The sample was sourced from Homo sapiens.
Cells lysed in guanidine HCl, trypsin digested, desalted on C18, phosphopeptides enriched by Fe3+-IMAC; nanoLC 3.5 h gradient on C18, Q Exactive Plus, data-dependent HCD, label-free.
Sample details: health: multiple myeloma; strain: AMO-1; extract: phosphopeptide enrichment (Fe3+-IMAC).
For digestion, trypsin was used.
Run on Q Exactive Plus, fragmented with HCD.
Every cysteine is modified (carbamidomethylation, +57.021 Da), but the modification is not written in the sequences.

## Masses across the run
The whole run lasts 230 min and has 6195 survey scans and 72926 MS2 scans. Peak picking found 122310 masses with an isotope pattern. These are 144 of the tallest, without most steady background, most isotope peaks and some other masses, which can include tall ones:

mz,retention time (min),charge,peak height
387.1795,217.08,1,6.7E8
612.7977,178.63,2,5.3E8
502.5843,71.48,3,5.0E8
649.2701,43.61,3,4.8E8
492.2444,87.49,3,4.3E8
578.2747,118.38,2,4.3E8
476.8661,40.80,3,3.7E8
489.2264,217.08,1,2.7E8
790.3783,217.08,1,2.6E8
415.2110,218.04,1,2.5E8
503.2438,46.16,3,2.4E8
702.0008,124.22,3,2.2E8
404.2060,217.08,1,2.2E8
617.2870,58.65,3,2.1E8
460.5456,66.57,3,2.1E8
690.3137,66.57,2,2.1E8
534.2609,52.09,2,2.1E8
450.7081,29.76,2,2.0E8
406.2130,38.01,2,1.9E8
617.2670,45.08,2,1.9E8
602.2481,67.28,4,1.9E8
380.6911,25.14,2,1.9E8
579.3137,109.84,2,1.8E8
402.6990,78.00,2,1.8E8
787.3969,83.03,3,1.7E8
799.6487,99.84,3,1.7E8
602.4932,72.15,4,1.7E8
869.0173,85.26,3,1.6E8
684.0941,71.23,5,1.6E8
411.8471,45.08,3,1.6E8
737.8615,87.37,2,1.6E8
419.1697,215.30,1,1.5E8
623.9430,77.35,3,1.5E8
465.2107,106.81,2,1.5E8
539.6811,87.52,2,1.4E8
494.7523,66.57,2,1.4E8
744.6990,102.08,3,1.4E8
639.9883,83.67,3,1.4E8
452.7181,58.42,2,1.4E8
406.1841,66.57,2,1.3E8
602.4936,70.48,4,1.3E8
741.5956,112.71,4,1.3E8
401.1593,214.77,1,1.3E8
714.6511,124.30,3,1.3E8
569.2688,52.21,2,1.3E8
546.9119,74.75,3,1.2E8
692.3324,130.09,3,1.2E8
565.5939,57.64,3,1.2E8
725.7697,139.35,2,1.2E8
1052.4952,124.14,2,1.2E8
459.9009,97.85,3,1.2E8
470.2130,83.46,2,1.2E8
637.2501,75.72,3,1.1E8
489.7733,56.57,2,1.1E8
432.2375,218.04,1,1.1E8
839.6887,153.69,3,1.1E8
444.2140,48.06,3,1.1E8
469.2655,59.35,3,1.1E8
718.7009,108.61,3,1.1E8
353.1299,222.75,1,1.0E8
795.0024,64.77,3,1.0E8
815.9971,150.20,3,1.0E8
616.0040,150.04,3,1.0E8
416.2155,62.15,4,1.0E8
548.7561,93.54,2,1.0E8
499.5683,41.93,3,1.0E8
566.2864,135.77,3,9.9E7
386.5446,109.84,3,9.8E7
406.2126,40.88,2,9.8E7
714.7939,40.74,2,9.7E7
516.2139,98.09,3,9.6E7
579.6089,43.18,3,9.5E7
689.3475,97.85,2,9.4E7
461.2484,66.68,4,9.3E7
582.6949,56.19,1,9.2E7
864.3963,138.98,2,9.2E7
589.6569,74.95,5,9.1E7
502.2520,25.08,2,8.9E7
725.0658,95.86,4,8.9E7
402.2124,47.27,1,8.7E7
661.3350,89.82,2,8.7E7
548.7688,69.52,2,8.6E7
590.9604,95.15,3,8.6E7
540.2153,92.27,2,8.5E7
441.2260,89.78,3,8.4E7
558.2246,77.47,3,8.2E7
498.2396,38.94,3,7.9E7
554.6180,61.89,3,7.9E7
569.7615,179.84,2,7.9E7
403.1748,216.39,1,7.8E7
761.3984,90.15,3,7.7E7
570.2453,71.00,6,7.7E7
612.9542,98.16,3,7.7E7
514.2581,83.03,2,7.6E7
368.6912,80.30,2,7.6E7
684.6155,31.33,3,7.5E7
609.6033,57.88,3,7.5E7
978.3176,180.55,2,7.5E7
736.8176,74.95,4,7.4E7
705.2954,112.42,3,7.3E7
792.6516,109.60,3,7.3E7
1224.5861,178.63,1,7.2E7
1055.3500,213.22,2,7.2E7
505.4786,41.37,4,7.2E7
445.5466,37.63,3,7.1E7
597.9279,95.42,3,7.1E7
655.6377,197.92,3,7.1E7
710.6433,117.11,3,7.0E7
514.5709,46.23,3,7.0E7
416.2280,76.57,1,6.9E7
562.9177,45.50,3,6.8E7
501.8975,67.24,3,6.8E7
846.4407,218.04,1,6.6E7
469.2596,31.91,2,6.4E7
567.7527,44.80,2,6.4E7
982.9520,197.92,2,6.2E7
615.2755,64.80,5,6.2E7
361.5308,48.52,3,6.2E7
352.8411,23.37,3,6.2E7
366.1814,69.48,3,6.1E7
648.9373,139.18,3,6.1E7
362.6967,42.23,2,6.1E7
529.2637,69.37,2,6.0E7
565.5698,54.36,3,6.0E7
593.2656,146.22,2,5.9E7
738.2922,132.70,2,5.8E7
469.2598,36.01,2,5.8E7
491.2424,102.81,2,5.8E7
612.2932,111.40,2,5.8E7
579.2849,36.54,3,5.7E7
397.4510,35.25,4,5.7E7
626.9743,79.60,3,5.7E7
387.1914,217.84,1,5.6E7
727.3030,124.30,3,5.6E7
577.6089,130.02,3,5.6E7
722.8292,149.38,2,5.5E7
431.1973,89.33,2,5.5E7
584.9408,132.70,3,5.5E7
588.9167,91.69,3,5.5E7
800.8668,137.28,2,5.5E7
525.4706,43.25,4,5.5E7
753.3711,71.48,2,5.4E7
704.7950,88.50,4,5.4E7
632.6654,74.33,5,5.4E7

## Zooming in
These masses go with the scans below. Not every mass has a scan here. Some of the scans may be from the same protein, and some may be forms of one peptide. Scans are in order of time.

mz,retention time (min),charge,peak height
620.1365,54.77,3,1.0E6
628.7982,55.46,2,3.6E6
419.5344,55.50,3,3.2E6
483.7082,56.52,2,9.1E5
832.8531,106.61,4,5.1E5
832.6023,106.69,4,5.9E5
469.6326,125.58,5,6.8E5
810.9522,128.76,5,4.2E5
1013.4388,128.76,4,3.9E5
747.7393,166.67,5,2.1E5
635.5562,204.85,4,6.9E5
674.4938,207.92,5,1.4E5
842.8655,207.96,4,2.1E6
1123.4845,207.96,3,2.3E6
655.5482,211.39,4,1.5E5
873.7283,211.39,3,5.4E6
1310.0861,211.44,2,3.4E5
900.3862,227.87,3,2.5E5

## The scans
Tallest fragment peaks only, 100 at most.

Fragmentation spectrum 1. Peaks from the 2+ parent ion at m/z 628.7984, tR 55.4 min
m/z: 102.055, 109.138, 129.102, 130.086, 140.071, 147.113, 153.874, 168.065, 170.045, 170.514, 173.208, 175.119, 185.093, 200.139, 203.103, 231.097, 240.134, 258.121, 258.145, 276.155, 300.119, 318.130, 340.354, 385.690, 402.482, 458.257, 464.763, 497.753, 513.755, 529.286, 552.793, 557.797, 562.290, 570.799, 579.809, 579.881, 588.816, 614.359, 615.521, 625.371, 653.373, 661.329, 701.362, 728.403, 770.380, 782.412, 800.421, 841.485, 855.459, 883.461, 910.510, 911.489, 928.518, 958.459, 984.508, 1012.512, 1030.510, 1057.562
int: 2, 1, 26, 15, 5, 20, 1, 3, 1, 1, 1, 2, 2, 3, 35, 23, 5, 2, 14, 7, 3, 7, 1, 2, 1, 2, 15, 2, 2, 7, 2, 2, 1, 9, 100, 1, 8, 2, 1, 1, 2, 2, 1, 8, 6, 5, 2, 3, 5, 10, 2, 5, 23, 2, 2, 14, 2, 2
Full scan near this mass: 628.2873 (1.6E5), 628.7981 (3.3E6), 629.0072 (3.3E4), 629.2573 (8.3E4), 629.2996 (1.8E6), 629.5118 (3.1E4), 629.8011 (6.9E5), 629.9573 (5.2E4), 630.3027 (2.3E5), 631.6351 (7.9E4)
Assignment: TESLNRS[+79.9663]IEK 0.99
Protein: Lymphocyte-specific protein 1 (LSP1, P33241)
Fragment ions: 147.113 y1 | 276.155 y2 | 513.755 y8^2+ | 231.097 b2 | 318.130 b3 | 701.362 b6 | 129.102 y1-H2O | 130.086 y1-NH3 | 258.145 y2-H2O | 458.257 y4-H3PO4 | 614.359 y5-H3PO4 | 728.403 y6-H3PO4 | 841.485 y7-H3PO4 | 928.518 y8-H3PO4 | 464.763 y8-H3PO4^2+ | 1057.562 y9-H3PO4 | 529.286 y9-H3PO4^2+ | 300.119 b3-H2O | 770.380 b7-H3PO4 | 385.690 b7-H3PO4^2+ | 883.461 b8-H3PO4 | 1012.512 b9-H3PO4 | 203.103 a2 | 579.809 precursor-H3PO4^2+ | 102.055 imm. E

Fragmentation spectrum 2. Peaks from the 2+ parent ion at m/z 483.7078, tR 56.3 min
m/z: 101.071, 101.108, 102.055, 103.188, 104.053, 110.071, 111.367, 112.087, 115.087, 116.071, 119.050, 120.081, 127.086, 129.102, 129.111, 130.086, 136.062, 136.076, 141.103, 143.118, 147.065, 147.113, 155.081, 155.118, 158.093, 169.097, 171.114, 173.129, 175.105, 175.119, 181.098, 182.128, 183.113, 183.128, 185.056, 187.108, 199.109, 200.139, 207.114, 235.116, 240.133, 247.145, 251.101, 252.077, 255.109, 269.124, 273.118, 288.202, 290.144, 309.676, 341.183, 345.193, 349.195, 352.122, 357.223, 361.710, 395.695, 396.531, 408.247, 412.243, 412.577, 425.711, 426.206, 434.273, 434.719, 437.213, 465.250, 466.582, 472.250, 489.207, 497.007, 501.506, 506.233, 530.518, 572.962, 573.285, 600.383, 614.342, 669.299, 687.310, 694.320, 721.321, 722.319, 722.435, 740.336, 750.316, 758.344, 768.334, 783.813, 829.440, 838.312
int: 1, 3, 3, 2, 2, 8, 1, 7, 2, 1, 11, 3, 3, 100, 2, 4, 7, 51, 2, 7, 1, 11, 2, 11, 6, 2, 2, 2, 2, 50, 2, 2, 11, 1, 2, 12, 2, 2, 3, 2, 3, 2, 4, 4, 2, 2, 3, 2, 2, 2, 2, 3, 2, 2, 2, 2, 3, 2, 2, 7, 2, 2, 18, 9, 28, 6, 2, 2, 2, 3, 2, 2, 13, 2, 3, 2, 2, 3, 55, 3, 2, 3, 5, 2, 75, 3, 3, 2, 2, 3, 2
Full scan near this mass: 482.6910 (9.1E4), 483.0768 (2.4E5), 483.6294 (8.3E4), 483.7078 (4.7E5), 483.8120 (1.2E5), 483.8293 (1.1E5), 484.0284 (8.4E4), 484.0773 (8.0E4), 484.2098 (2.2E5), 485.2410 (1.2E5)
Assignment: KAYS[+79.9663]FDR 0.99
Protein: Puratrophin-1 (PLEKHG4, Q58EX7)
Fragment ions: 175.119 y1 | 290.144 y2 | 437.213 y3 | 838.312 y6 | 200.139 b2 | 158.093 y1-NH3 | 273.118 y2-NH3 | 506.233 y4-H3PO4 | 669.299 y5-H3PO4 | 740.336 y6-H3PO4 | 182.128 b2-H2O | 183.113 b2-NH3 | 345.193 b3-H2O | 694.320 b6-H3PO4 | 101.108 a1 | 434.719 precursor-H3PO4^2+ | 112.087 imm. R-NH3 | 120.081 imm. F | 136.076 imm. Y

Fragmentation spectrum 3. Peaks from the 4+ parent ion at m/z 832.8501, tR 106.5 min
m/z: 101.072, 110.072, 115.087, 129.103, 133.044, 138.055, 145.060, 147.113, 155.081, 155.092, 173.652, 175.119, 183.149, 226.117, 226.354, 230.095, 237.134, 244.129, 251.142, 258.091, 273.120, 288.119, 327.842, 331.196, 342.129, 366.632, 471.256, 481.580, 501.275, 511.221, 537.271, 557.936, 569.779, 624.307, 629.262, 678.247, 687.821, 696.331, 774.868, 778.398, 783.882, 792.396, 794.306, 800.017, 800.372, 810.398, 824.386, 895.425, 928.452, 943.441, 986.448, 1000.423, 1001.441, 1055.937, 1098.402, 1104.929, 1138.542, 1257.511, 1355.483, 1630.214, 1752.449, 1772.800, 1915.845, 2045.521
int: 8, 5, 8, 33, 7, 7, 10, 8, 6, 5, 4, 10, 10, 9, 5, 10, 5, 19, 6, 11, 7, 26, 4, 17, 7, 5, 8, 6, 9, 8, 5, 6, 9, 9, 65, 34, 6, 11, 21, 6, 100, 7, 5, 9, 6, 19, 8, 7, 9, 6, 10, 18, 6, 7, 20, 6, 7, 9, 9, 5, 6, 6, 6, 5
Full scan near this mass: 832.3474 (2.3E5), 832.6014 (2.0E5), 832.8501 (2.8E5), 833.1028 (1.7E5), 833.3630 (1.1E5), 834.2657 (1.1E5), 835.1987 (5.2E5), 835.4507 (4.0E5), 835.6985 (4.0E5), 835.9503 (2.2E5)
Assignment: KDPAFGGKHEAPSS[+79.9663]PISGQPCGDDQNAS[+79.9663]PSK selected as M+2 0.60 or KDPAFGGKHEAPS[+79.9663]SPISGQPCGDDQNAS[+79.9663]PSK selected as M+2 0.15 or KDPAFGGKHEAPSSPIS[+79.9663]GQPCGDDQNAS[+79.9663]PSK selected as M+2 0.10
The fragments leave the site open.
Protein: Nuclear receptor corepressor 1 (NCOR1, O75376)
Fragment ions (best match): 147.113 y1 | 331.196 y3 | 1098.402 y10 | 1355.483 y12 | 678.247 y12^2+ | 244.129 b2 | 1138.542 b11 | 569.779 b11^2+ | 986.448 b19^2+ | 129.103 y1-H2O | 471.256 y5-H3PO4 | 794.306 y7-NH3 | 1000.423 y10-H3PO4 | 1257.511 y12-H3PO4 | 629.262 y12-H3PO4^2+ | 226.117 b2-H2O | 696.331 b14-H3PO4^2+ | 273.120 internal-SGQ | 101.072 imm. Q | 110.072 imm. H | 133.044 imm. C(cam)

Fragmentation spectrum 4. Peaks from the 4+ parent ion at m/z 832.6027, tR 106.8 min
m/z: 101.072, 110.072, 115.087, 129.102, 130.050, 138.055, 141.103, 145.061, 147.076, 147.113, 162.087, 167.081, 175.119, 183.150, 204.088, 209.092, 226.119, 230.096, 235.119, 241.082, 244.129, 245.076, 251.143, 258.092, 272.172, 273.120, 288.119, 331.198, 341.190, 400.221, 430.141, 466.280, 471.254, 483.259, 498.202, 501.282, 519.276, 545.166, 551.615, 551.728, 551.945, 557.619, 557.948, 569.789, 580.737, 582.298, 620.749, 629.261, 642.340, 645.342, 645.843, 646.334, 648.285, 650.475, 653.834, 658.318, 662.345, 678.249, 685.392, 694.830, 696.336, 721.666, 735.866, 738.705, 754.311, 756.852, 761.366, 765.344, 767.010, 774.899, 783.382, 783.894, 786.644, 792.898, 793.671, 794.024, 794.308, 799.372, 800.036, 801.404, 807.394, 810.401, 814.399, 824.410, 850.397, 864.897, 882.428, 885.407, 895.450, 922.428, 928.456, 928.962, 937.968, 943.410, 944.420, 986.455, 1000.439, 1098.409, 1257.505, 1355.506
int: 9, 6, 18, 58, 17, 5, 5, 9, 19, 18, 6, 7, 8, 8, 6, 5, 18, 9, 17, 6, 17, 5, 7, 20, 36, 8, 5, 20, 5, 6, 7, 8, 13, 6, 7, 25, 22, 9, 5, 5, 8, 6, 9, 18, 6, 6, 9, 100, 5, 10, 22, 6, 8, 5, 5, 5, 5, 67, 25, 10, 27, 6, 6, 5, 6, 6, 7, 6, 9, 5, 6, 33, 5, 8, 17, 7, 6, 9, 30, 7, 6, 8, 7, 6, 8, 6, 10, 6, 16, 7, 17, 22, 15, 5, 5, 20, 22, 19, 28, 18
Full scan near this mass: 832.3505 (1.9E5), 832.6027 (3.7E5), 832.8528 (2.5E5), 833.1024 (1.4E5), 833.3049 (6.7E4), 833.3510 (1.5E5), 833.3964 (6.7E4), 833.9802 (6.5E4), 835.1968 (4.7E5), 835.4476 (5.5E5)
Assignment: KDPAFGGKHEAPSS[+79.9663]PISGQPCGDDQNAS[+79.9663]PSK selected as M+1 0.75 or KDPAFGGKHEAPS[+79.9663]SPISGQPCGDDQNAS[+79.9663]PSK selected as M+1 0.15
The fragments leave the site open.
Protein: Nuclear receptor corepressor 1 (NCOR1, O75376)
Fragment ions (best match): 147.113 y1 | 331.198 y3 | 498.202 y4 | 1098.409 y10 | 1355.506 y12 | 678.249 y12^2+ | 244.129 b2 | 569.789 b11^2+ | 850.397 b16^2+ | 922.428 b18^2+ | 986.455 b19^2+ | 129.102 y1-H2O | 400.221 y4-H3PO4 | 471.254 y5-H3PO4 | 794.308 y7-NH3 | 943.410 y9-H3PO4 | 1000.439 y10-H3PO4 | 580.737 y11-H3PO4^2+ | 1257.505 y12-H3PO4 | 629.261 y12-H3PO4^2+ | 226.119 b2-H2O | 162.087 b3-H2O^2+ | 696.336 b14-H3PO4^2+ | 801.404 b16-H3PO4^2+ | 885.407 b17-NH3^2+ | 273.120 internal-SGQ | 430.141 internal-PCGD | 483.259 internal-PISGQ | 545.166 internal-PCGDD | 101.072 imm. Q | 110.072 imm. H | 944.420 y9-H3PO4 isotope

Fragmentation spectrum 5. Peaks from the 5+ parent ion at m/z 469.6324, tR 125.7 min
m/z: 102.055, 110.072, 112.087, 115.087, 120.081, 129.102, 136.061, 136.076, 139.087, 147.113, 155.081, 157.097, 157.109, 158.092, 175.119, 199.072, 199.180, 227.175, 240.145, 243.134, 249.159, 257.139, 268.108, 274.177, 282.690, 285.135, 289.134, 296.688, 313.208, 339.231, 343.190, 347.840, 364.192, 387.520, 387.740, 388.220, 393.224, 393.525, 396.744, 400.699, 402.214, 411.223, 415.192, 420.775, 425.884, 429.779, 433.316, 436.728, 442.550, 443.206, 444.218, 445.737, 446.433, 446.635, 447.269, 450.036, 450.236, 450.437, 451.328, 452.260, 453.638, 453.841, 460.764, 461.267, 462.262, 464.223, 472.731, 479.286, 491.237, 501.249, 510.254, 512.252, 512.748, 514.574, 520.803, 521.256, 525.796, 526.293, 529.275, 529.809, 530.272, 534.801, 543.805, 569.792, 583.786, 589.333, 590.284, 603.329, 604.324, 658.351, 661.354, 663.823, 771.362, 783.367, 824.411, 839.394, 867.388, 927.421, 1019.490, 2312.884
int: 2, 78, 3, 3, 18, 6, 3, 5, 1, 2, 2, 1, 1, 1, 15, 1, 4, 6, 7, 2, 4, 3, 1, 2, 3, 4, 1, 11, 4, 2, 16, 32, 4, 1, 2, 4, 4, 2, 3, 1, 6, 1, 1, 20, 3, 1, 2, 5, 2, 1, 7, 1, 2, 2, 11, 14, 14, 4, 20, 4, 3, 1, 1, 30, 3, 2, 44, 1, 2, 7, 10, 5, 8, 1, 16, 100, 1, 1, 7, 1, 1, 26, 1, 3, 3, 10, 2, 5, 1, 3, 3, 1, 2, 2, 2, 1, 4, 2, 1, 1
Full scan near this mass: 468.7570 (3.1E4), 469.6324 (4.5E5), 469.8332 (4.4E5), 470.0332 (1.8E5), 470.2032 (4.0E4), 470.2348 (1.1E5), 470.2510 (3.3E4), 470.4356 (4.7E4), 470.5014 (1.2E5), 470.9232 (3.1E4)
Assignment: RRPS[+79.9663]LLSEFHPGSDRPQER 0.99
Protein: Nuclear receptor corepressor 1 (NCOR1, O75376)
Fragment ions: 175.119 y1 | 529.275 y4 | 343.190 y5^2+ | 400.699 y6^2+ | 444.218 y7^2+ | 472.731 y8^2+ | 521.256 y9^2+ | 347.840 y9^3+ | 393.525 y10^3+ | 442.550 y11^3+ | 771.362 y13^2+ | 514.574 y13^3+ | 313.208 b2 | 157.109 b2^2+ | 289.134 b4^2+ | 402.214 b6^2+ | 445.737 b7^2+ | 1019.490 b8 | 510.254 b8^2+ | 583.786 b9^2+ | 158.092 y1-NH3 | 415.192 y3-NH3 | 512.252 y4-NH3 | 783.367 y6-NH3 | 927.421 y8-NH3 | 464.223 y8-NH3^2+ | 512.748 y9-NH3^2+ | 479.286 b4-H3PO4 | 240.145 b4-H3PO4^2+ | 296.688 b5-H3PO4^2+ | 396.744 b7-H3PO4^2+ | 436.728 b7-H2O^2+ | 461.267 b8-H3PO4^2+ | 501.249 b8-H2O^2+ | 534.801 b9-H3PO4^2+ | 603.329 b10-H3PO4^2+ | 450.036 precursor-H3PO4^5+ | 155.081 internal-PG | 199.180 internal-LL-CO | 227.175 internal-LL | 257.139 internal-FH-CO | 285.135 internal-FH | 102.055 imm. E | 110.072 imm. H | 112.087 imm. R-NH3 | 120.081 imm. F | 450.236 precursor-H3PO4^5+ isotope | 450.437 precursor-H3PO4^5+ 2nd isotope

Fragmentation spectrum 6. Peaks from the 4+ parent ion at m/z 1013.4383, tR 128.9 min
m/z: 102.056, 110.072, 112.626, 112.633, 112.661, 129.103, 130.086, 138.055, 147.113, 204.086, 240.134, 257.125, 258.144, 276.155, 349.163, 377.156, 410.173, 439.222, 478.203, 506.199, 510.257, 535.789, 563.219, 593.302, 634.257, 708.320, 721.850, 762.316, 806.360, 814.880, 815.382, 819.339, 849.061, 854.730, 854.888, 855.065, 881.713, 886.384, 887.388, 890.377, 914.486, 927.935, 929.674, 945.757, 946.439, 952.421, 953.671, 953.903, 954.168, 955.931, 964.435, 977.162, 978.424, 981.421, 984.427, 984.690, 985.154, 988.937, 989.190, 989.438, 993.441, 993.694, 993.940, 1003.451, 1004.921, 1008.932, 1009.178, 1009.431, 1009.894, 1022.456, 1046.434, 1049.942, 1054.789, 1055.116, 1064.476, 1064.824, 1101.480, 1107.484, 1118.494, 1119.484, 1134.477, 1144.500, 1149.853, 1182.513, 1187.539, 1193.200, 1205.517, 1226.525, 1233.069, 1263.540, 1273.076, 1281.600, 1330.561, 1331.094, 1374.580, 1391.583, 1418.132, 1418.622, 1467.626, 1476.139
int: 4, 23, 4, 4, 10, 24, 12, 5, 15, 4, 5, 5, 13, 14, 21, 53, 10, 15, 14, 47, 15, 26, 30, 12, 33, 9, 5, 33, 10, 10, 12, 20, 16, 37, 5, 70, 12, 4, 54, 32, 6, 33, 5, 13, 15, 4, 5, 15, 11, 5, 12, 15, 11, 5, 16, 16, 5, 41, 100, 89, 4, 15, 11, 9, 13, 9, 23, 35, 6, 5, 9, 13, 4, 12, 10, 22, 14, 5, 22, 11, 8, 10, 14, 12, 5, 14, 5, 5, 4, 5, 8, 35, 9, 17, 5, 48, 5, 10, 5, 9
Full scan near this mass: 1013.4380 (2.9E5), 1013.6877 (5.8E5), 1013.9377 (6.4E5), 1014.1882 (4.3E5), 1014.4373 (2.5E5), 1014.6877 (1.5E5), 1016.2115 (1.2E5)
Assignment: [-17.0265]-QQHEGAQGALDSGEPPQCRS[+79.9663]PEGEQEDRPGLHAYEK 0.99
Protein: Lymphocyte-specific protein 1 (LSP1, P33241)
Fragment ions: 147.113 y1 | 276.155 y2 | 439.222 y3 | 510.257 y4 | 914.486 y8 | 535.789 y9^2+ | 593.302 y10^2+ | 721.850 y12^2+ | 814.880 y14^2+ | 927.935 y16^2+ | 887.388 y22^3+ | 978.424 y25^3+ | 1182.513 y32^3+ | 953.671 y34^4+ | 377.156 b3 | 506.199 b4 | 563.219 b5 | 634.257 b6 | 762.316 b7 | 819.339 b8 | 410.173 b8^2+ | 890.377 b9 | 1003.451 b10 | 1118.494 b11 | 1205.517 b12 | 1391.583 b14 | 1046.434 b28^3+ | 129.103 y1-H2O | 130.086 y1-NH3 | 258.144 y2-H2O | 1233.069 y21-H3PO4^2+ | 1281.600 y22-H3PO4^2+ | 1418.132 y25-H3PO4^2+ | 1049.942 b20-H3PO4^2+ | 349.163 a3 | 478.203 a4 | 988.937 precursor-H3PO4^4+ | 1008.932 precursor-H2O^4+ | 1009.178 precursor-NH3^4+ | 257.125 internal-GAQ | 102.056 imm. E | 110.072 imm. H | 815.382 y14^2+ isotope | 989.190 precursor-H3PO4^4+ isotope | 989.438 precursor-H3PO4^4+ 2nd isotope | 1009.431 precursor-NH3^4+ isotope | 1418.622 y25-H3PO4^2+ isotope

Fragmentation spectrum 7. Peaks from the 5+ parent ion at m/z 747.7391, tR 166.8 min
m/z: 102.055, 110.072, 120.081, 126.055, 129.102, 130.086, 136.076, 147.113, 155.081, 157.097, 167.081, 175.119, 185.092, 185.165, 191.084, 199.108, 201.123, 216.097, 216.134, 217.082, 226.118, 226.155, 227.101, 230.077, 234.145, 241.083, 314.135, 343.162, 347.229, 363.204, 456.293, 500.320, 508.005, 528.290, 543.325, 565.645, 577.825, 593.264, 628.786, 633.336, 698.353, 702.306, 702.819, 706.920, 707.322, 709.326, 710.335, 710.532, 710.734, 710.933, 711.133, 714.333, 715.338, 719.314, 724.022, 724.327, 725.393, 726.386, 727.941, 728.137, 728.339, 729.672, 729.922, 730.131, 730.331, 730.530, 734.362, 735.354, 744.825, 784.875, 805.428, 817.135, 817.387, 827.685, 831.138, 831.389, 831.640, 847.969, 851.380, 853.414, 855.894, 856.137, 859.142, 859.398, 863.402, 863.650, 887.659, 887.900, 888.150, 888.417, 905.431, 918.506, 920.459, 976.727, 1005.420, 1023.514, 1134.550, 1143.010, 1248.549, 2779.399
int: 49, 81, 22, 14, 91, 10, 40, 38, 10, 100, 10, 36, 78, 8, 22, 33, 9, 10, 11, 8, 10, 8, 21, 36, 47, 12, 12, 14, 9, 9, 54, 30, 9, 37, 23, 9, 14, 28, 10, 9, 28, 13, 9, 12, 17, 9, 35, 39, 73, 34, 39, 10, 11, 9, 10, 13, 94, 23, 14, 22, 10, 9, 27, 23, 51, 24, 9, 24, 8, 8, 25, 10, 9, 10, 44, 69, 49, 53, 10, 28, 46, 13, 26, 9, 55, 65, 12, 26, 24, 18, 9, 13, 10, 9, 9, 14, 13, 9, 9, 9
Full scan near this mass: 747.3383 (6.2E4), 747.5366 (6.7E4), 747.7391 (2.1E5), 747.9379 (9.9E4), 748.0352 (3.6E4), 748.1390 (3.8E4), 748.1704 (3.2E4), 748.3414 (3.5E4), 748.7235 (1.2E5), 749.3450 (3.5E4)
Assignment: SPEGEQEDRPGLHAYEKEDS[+79.9663]DEVHLEELSLSK selected as M+2 0.65 or SPEGEQEDRPGLHAY[+79.9663]EKEDSDEVHLEELSLSK selected as M+2 0.20
The fragments leave the site open.
Protein: Lymphocyte-specific protein 1 (LSP1, P33241)
Fragment ions (best match): 147.113 y1 | 234.145 y2 | 347.229 y3 | 805.428 y7 | 918.506 y8 | 528.290 y9^2+ | 577.825 y10^2+ | 185.092 b2 | 314.135 b3 | 129.102 y1-H2O | 130.086 y1-NH3 | 216.134 y2-H2O | 633.336 y11-H2O^2+ | 734.362 y13-H3PO4^2+ | 920.459 y16-H3PO4^2+ | 167.081 b2-H2O | 157.097 a2 | 102.055 imm. E | 110.072 imm. H | 136.076 imm. Y

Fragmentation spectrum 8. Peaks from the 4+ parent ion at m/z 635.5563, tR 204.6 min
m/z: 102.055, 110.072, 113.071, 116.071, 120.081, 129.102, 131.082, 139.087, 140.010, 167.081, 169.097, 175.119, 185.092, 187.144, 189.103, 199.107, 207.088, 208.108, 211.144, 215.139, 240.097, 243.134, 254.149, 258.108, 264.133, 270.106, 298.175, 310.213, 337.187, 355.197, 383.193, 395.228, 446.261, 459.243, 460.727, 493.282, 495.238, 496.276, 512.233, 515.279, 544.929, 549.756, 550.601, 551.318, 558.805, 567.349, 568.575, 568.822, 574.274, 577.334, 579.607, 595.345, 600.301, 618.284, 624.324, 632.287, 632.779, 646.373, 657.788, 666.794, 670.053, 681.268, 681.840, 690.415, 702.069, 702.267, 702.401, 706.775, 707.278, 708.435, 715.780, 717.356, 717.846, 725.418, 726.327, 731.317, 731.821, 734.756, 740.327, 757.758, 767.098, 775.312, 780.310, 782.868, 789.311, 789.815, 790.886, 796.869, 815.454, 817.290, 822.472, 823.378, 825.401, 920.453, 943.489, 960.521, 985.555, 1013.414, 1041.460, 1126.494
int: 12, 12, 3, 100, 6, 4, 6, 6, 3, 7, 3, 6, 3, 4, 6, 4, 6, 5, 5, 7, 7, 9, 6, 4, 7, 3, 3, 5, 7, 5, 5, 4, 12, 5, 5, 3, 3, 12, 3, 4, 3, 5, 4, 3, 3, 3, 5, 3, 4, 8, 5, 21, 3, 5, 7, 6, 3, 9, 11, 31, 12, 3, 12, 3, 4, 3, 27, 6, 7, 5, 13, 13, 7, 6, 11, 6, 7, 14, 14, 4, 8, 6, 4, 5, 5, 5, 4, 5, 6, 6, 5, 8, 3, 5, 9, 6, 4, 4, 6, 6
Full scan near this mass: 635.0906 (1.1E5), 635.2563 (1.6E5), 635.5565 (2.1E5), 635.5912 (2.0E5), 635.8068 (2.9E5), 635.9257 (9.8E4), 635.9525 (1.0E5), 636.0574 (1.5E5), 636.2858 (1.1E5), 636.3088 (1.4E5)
Assignment: TPSPLVLEGTIEQSS[+79.9663]PPLS[+79.9663]PTTK 0.80
Protein: Lymphocyte-specific protein 1 (LSP1, P33241), if the peptide is right
Fragment ions: 446.261 y4 | 920.453 y8 | 460.727 y8^2+ | 199.107 b2 | 383.193 b4 | 496.276 b5 | 595.345 b6 | 708.435 b7 | 129.102 y1-H2O | 116.071 y2-NH3^2+ | 515.279 y5-H3PO4 | 725.418 y7-H3PO4 | 822.472 y8-H3PO4 | 495.238 y9-H3PO4^2+ | 577.334 b6-H2O | 690.415 b7-H2O | 355.197 a4 | 567.349 a6 | 298.175 internal-SPL | 310.213 internal-PLV | 395.228 internal-PSPL | 102.055 imm. E

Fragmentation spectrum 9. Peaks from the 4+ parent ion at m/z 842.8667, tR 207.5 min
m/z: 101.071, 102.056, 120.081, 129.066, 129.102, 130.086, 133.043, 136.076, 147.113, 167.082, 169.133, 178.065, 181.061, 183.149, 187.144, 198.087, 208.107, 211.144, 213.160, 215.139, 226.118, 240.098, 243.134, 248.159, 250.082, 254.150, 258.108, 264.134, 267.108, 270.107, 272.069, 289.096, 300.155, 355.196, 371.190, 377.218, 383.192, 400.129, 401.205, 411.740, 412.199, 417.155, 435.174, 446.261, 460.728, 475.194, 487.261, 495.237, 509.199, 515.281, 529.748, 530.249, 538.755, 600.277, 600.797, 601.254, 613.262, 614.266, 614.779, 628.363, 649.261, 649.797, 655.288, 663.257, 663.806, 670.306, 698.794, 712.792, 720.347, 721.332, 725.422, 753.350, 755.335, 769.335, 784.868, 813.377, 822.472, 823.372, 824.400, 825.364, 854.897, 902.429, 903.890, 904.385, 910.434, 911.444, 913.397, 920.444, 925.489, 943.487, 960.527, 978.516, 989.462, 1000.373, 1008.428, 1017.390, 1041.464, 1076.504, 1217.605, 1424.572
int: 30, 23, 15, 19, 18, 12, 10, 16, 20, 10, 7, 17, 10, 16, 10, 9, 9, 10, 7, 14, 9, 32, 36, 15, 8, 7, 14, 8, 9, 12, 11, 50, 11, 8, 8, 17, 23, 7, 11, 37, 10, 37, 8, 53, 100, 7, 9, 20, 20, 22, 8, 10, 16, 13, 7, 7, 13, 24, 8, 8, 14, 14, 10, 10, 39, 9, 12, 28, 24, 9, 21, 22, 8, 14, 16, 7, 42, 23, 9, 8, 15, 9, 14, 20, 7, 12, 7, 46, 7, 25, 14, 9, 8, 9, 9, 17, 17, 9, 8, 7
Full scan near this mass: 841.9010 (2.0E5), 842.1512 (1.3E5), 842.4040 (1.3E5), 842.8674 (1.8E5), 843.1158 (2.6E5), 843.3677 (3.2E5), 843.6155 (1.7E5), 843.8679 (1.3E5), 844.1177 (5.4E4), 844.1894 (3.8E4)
Assignment: CQQPRT[+79.9663]PS[+79.9663]PLVLEGTIEQSS[+79.9663]PPLS[+79.9663]PTTK 0.98
Protein: Lymphocyte-specific protein 1 (LSP1, P33241)
Fragment ions: 147.113 y1 | 248.159 y2 | 446.261 y4 | 613.262 y5 | 412.199 y7^2+ | 920.444 y8 | 460.728 y8^2+ | 289.096 b2 | 417.155 b3 | 670.306 b5 | 663.257 b10^2+ | 1424.572 b11 | 712.792 b11^2+ | 769.335 b12^2+ | 129.102 y1-H2O | 130.086 y1-NH3 | 515.281 y5-H3PO4 | 628.363 y6-H3PO4 | 725.422 y7-H3PO4 | 822.472 y8-H3PO4 | 902.429 y8-H2O | 411.740 y8-H3PO4^2+ | 989.462 y9-H3PO4 | 495.237 y9-H3PO4^2+ | 1076.504 y10-H3PO4 | 538.755 y10-H3PO4^2+ | 272.069 b2-NH3 | 400.129 b3-NH3 | 753.350 b6-H3PO4 | 1017.390 b8-H3PO4 | 509.199 b8-H3PO4^2+ | 614.266 b10-H3PO4^2+ | 663.806 b11-H3PO4^2+ | 720.347 b12-H3PO4^2+ | 784.868 b13-H3PO4^2+ | 813.377 b14-H3PO4^2+ | 903.890 b15-H2O^2+ | 904.385 b15-NH3^2+ | 133.043 a1 | 183.149 internal-PL-CO | 187.144 internal-TI-CO | 211.144 internal-PL | 213.160 internal-LV | 215.139 internal-TI | 226.118 internal-QP | 240.098 internal-EQ-H2O | 243.134 internal-LE | 258.108 internal-EQ | 300.155 internal-LEG | 371.190 internal-IEQ | 401.205 internal-LEGT | 435.174 internal-PRT[+79.9663] | 475.194 internal-PS[+79.9663]PL | 101.071 imm. Q | 102.056 imm. E

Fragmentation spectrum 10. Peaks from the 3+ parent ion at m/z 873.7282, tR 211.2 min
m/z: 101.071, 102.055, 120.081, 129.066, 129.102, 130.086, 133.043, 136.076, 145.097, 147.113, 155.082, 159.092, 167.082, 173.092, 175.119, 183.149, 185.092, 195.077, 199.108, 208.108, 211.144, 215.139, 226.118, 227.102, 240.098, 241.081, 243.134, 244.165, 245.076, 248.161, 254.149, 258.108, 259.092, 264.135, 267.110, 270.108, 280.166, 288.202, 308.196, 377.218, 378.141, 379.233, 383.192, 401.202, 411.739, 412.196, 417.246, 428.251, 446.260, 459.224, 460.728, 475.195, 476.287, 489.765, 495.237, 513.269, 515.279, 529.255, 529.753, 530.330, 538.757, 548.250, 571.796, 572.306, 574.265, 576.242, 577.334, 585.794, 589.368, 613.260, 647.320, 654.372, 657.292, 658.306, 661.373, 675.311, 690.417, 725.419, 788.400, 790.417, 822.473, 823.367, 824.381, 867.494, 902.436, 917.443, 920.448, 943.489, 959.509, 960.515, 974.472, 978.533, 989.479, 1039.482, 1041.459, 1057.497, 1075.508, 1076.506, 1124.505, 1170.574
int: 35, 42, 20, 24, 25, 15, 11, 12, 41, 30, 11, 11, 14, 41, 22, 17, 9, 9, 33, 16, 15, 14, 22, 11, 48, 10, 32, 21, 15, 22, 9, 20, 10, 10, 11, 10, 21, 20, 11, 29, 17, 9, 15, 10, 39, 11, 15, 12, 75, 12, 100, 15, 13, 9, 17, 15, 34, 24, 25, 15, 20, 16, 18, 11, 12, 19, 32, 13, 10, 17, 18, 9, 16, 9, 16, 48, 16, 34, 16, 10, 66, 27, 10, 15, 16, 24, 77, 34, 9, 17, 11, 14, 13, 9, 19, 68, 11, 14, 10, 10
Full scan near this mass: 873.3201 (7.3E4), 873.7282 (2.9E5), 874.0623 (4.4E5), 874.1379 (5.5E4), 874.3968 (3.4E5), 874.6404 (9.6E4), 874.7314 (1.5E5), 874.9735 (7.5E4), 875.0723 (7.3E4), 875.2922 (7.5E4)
Against scan 9, the neutral mass is about 749.27 Da lighter. The peaks in common include that scan's y1, y2, y4, y5, y7^2+, y8 and y8^2+. Shifted by that mass: scan 9's b11 to 675.311 (b6 here).
Assignment: TPS[+79.9663]PLVLEGTIEQSS[+79.9663]PPLS[+79.9663]PTTK 0.95
Protein: Lymphocyte-specific protein 1 (LSP1, P33241)
Fragment ions: 147.113 y1 | 248.161 y2 | 446.260 y4 | 613.260 y5 | 412.196 y7^2+ | 920.448 y8 | 460.728 y8^2+ | 823.367 y14^2+ | 199.108 b2 | 576.242 b5 | 675.311 b6 | 788.400 b7 | 917.443 b8 | 1075.508 b10 | 129.102 y1-H2O | 130.086 y1-NH3 | 428.251 y4-H2O | 515.279 y5-H3PO4 | 725.419 y7-H3PO4 | 822.473 y8-H3PO4 | 902.436 y8-H2O | 411.739 y8-H3PO4^2+ | 989.479 y9-H3PO4 | 495.237 y9-H3PO4^2+ | 1076.506 y10-H3PO4 | 538.757 y10-H3PO4^2+ | 577.334 b6-H3PO4 | 690.417 b7-H3PO4 | 1057.497 b10-H2O | 1170.574 b11-H2O | 548.250 a5 | 647.320 a6 | 183.149 internal-PL-CO | 211.144 internal-PL | 215.139 internal-TI | 240.098 internal-EQ-H2O | 243.134 internal-LE | 258.108 internal-EQ | 308.196 internal-PPL | 378.141 internal-S[+79.9663]PL | 401.202 internal-LEGT | 475.195 internal-PS[+79.9663]PL | 574.265 internal-PS[+79.9663]PLV | 101.071 imm. Q | 102.055 imm. E

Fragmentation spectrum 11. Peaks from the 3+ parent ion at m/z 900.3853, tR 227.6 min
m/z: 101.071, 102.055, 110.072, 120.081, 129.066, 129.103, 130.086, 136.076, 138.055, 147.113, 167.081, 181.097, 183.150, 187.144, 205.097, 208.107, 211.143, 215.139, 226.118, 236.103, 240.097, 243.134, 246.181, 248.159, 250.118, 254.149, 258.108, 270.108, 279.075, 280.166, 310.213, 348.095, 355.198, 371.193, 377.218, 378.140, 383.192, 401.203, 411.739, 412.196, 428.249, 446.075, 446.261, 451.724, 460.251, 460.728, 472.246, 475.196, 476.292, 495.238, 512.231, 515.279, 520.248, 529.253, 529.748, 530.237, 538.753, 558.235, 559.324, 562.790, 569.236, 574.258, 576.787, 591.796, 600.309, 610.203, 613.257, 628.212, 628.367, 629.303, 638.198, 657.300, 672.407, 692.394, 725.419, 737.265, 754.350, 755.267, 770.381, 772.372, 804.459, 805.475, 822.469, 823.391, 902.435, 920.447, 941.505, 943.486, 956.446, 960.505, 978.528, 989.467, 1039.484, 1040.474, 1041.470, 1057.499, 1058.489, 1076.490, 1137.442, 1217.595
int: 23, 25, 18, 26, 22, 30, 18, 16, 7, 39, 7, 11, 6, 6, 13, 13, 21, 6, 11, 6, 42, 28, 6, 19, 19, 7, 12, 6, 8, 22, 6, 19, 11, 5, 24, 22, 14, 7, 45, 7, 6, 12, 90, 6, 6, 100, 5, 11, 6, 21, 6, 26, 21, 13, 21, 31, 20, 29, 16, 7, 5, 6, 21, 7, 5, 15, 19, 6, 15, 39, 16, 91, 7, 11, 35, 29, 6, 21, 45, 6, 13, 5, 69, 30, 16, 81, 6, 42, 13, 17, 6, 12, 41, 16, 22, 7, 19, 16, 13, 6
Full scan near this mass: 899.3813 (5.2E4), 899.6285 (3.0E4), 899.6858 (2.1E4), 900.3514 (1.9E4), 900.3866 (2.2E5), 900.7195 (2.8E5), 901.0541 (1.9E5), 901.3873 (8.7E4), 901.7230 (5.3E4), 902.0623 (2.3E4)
Against scan 10, this peptide measures about 79.97 Da heavier. Shared peaks include scan 10's y1, y2, y4, y5, y7^2+, y8 and y8^2+. Shifted by that mass: that scan's b2 to 279.075, b6 to 755.267.
Assignment: T[+79.9663]PS[+79.9663]PLVLEGTIEQSS[+79.9663]PPLS[+79.9663]PTTK 0.95
Protein: Lymphocyte-specific protein 1 (LSP1, P33241)
Fragment ions: 147.113 y1 | 248.159 y2 | 446.261 y4 | 613.257 y5 | 823.391 y7 | 412.196 y7^2+ | 920.447 y8 | 460.728 y8^2+ | 279.075 b2 | 446.075 b3 | 755.267 b6 | 129.103 y1-H2O | 130.086 y1-NH3 | 428.249 y4-H2O | 515.279 y5-H3PO4 | 628.367 y6-H3PO4 | 725.419 y7-H3PO4 | 822.469 y8-H3PO4 | 902.435 y8-H2O | 411.739 y8-H3PO4^2+ | 451.724 y8-H2O^2+ | 989.467 y9-H3PO4 | 495.238 y9-H3PO4^2+ | 1076.490 y10-H3PO4 | 538.753 y10-H3PO4^2+ | 181.097 b2-H3PO4 | 348.095 b3-H3PO4 | 558.235 b5-H3PO4 | 638.198 b5-H2O | 657.300 b6-H3PO4 | 737.265 b6-H2O | 770.381 b7-H3PO4 | 956.446 b9-H3PO4 | 1057.499 b10-H3PO4 | 183.150 internal-PL-CO | 187.144 internal-TI-CO | 211.143 internal-PL | 215.139 internal-TI | 240.097 internal-EQ-H2O | 243.134 internal-LE | 258.108 internal-EQ | 310.213 internal-PLV | 371.193 internal-IEQ | 378.140 internal-S[+79.9663]PL | 401.203 internal-LEGT | 475.196 internal-PS[+79.9663]PL | 101.071 imm. Q | 102.055 imm. E

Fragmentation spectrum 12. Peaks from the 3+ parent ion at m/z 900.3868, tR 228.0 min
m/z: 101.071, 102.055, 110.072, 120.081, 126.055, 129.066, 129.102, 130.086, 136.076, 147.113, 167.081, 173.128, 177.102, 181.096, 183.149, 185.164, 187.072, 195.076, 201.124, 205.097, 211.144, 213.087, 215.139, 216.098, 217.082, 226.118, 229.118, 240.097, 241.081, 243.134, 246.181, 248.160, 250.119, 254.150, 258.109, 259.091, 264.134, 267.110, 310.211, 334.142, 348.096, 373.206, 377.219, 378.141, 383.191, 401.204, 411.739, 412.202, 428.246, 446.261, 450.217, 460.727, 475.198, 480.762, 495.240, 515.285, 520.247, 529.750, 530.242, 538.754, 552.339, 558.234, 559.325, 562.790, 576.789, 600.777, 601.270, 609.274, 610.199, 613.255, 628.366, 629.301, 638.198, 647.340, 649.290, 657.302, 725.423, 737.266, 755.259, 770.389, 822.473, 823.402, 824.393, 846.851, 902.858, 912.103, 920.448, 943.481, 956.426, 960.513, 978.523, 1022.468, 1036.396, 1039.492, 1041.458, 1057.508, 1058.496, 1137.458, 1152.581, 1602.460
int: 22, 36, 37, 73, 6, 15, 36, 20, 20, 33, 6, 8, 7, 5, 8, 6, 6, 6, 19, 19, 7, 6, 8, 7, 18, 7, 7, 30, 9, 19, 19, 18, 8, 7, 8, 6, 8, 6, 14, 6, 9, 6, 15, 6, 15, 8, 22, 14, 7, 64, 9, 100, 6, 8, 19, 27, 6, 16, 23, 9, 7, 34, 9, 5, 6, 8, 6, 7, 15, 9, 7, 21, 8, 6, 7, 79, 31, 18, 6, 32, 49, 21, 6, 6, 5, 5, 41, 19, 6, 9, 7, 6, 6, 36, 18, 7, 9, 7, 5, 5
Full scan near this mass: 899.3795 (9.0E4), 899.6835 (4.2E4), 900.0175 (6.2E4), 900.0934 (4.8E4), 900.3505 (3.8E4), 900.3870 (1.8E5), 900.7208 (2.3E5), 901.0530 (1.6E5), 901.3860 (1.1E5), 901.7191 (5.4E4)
The same precursor as scan 11 and at about the same time. The peaks in common include scan 11's y1, y2, y4, y5, y7, y7^2+, y8 and y8^2+.
Assignment: T[+79.9663]PS[+79.9663]PLVLEGTIEQSS[+79.9663]PPLS[+79.9663]PTTK 0.90 or T[+79.9663]PS[+79.9663]PLVLEGTIEQS[+79.9663]SPPLS[+79.9663]PTTK 0.05
The fragments leave the site open.
Protein: Lymphocyte-specific protein 1 (LSP1, P33241)
Fragment ions (best match): 147.113 y1 | 248.160 y2 | 446.261 y4 | 613.255 y5 | 823.402 y7 | 412.202 y7^2+ | 920.448 y8 | 460.727 y8^2+ | 1022.468 y18^2+ | 129.102 y1-H2O | 130.086 y1-NH3 | 428.246 y4-H2O | 515.285 y5-H3PO4 | 628.366 y6-H3PO4 | 725.423 y7-H3PO4 | 822.473 y8-H3PO4 | 411.739 y8-H3PO4^2+ | 495.240 y9-H3PO4^2+ | 538.754 y10-H3PO4^2+ | 181.096 b2-H3PO4 | 348.096 b3-H3PO4 | 558.234 b5-H3PO4 | 638.198 b5-H2O | 657.302 b6-H3PO4 | 737.266 b6-H2O | 770.389 b7-H3PO4 | 1137.458 b10-H2O | 183.149 internal-PL-CO | 187.072 internal-EG | 211.144 internal-PL | 215.139 internal-TI | 216.098 internal-QS | 240.097 internal-EQ-H2O | 243.134 internal-LE | 258.109 internal-EQ | 310.211 internal-PLV | 378.141 internal-S[+79.9663]PL | 401.204 internal-LEGT | 475.198 internal-PS[+79.9663]PL | 552.339 internal-PLVLE | 101.071 imm. Q | 102.055 imm. E

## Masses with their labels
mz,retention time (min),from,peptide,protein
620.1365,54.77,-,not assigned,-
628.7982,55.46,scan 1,TESLNRS[+79.9663]IEK,LSP1
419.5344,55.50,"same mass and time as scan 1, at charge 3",TESLNRS[+79.9663]IEK,LSP1
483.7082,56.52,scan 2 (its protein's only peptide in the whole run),KAYS[+79.9663]FDR,PLEKHG4 (rests on one peptide)
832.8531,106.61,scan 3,KDPAFGGKHEAPSS[+79.9663]PISGQPCGDDQNAS[+79.9663]PSK selected as M+2 (site uncertain),NCOR1
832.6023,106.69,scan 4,KDPAFGGKHEAPSS[+79.9663]PISGQPCGDDQNAS[+79.9663]PSK selected as M+1 (site uncertain),NCOR1
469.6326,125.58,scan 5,RRPS[+79.9663]LLSEFHPGSDRPQER,NCOR1
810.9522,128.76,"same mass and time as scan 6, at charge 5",[-17.0265]-QQHEGAQGALDSGEPPQCRS[+79.9663]PEGEQEDRPGLHAYEK,LSP1
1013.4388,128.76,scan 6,[-17.0265]-QQHEGAQGALDSGEPPQCRS[+79.9663]PEGEQEDRPGLHAYEK,LSP1
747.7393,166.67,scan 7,SPEGEQEDRPGLHAYEKEDS[+79.9663]DEVHLEELSLSK selected as M+2 (site uncertain),LSP1
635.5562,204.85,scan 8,TPSPLVLEGTIEQSS[+79.9663]PPLS[+79.9663]PTTK (uncertain),"LSP1, if the peptide is right"
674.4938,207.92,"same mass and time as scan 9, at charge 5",CQQPRT[+79.9663]PS[+79.9663]PLVLEGTIEQSS[+79.9663]PPLS[+79.9663]PTTK,LSP1
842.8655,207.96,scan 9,CQQPRT[+79.9663]PS[+79.9663]PLVLEGTIEQSS[+79.9663]PPLS[+79.9663]PTTK,LSP1
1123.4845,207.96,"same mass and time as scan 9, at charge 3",CQQPRT[+79.9663]PS[+79.9663]PLVLEGTIEQSS[+79.9663]PPLS[+79.9663]PTTK,LSP1
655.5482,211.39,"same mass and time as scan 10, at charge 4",TPS[+79.9663]PLVLEGTIEQSS[+79.9663]PPLS[+79.9663]PTTK,LSP1
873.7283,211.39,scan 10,TPS[+79.9663]PLVLEGTIEQSS[+79.9663]PPLS[+79.9663]PTTK,LSP1
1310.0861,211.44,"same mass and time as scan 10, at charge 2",TPS[+79.9663]PLVLEGTIEQSS[+79.9663]PPLS[+79.9663]PTTK,LSP1
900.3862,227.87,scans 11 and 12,T[+79.9663]PS[+79.9663]PLVLEGTIEQSS[+79.9663]PPLS[+79.9663]PTTK,LSP1

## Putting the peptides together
- Scans 1, 6, 7, 9, 10, 11 and 12: 5 peptides of Lymphocyte-specific protein 1 (LSP1, P33241). These scans cover residues 92-142, 170-197 and 202-211 of its 339 residues. Scan 8 may belong here too.
- Scans 3, 4 and 5: 2 peptides of Nuclear receptor corepressor 1 (NCOR1, O75376). These scans cover residues 67-85 and 145-175 of its 2440 residues.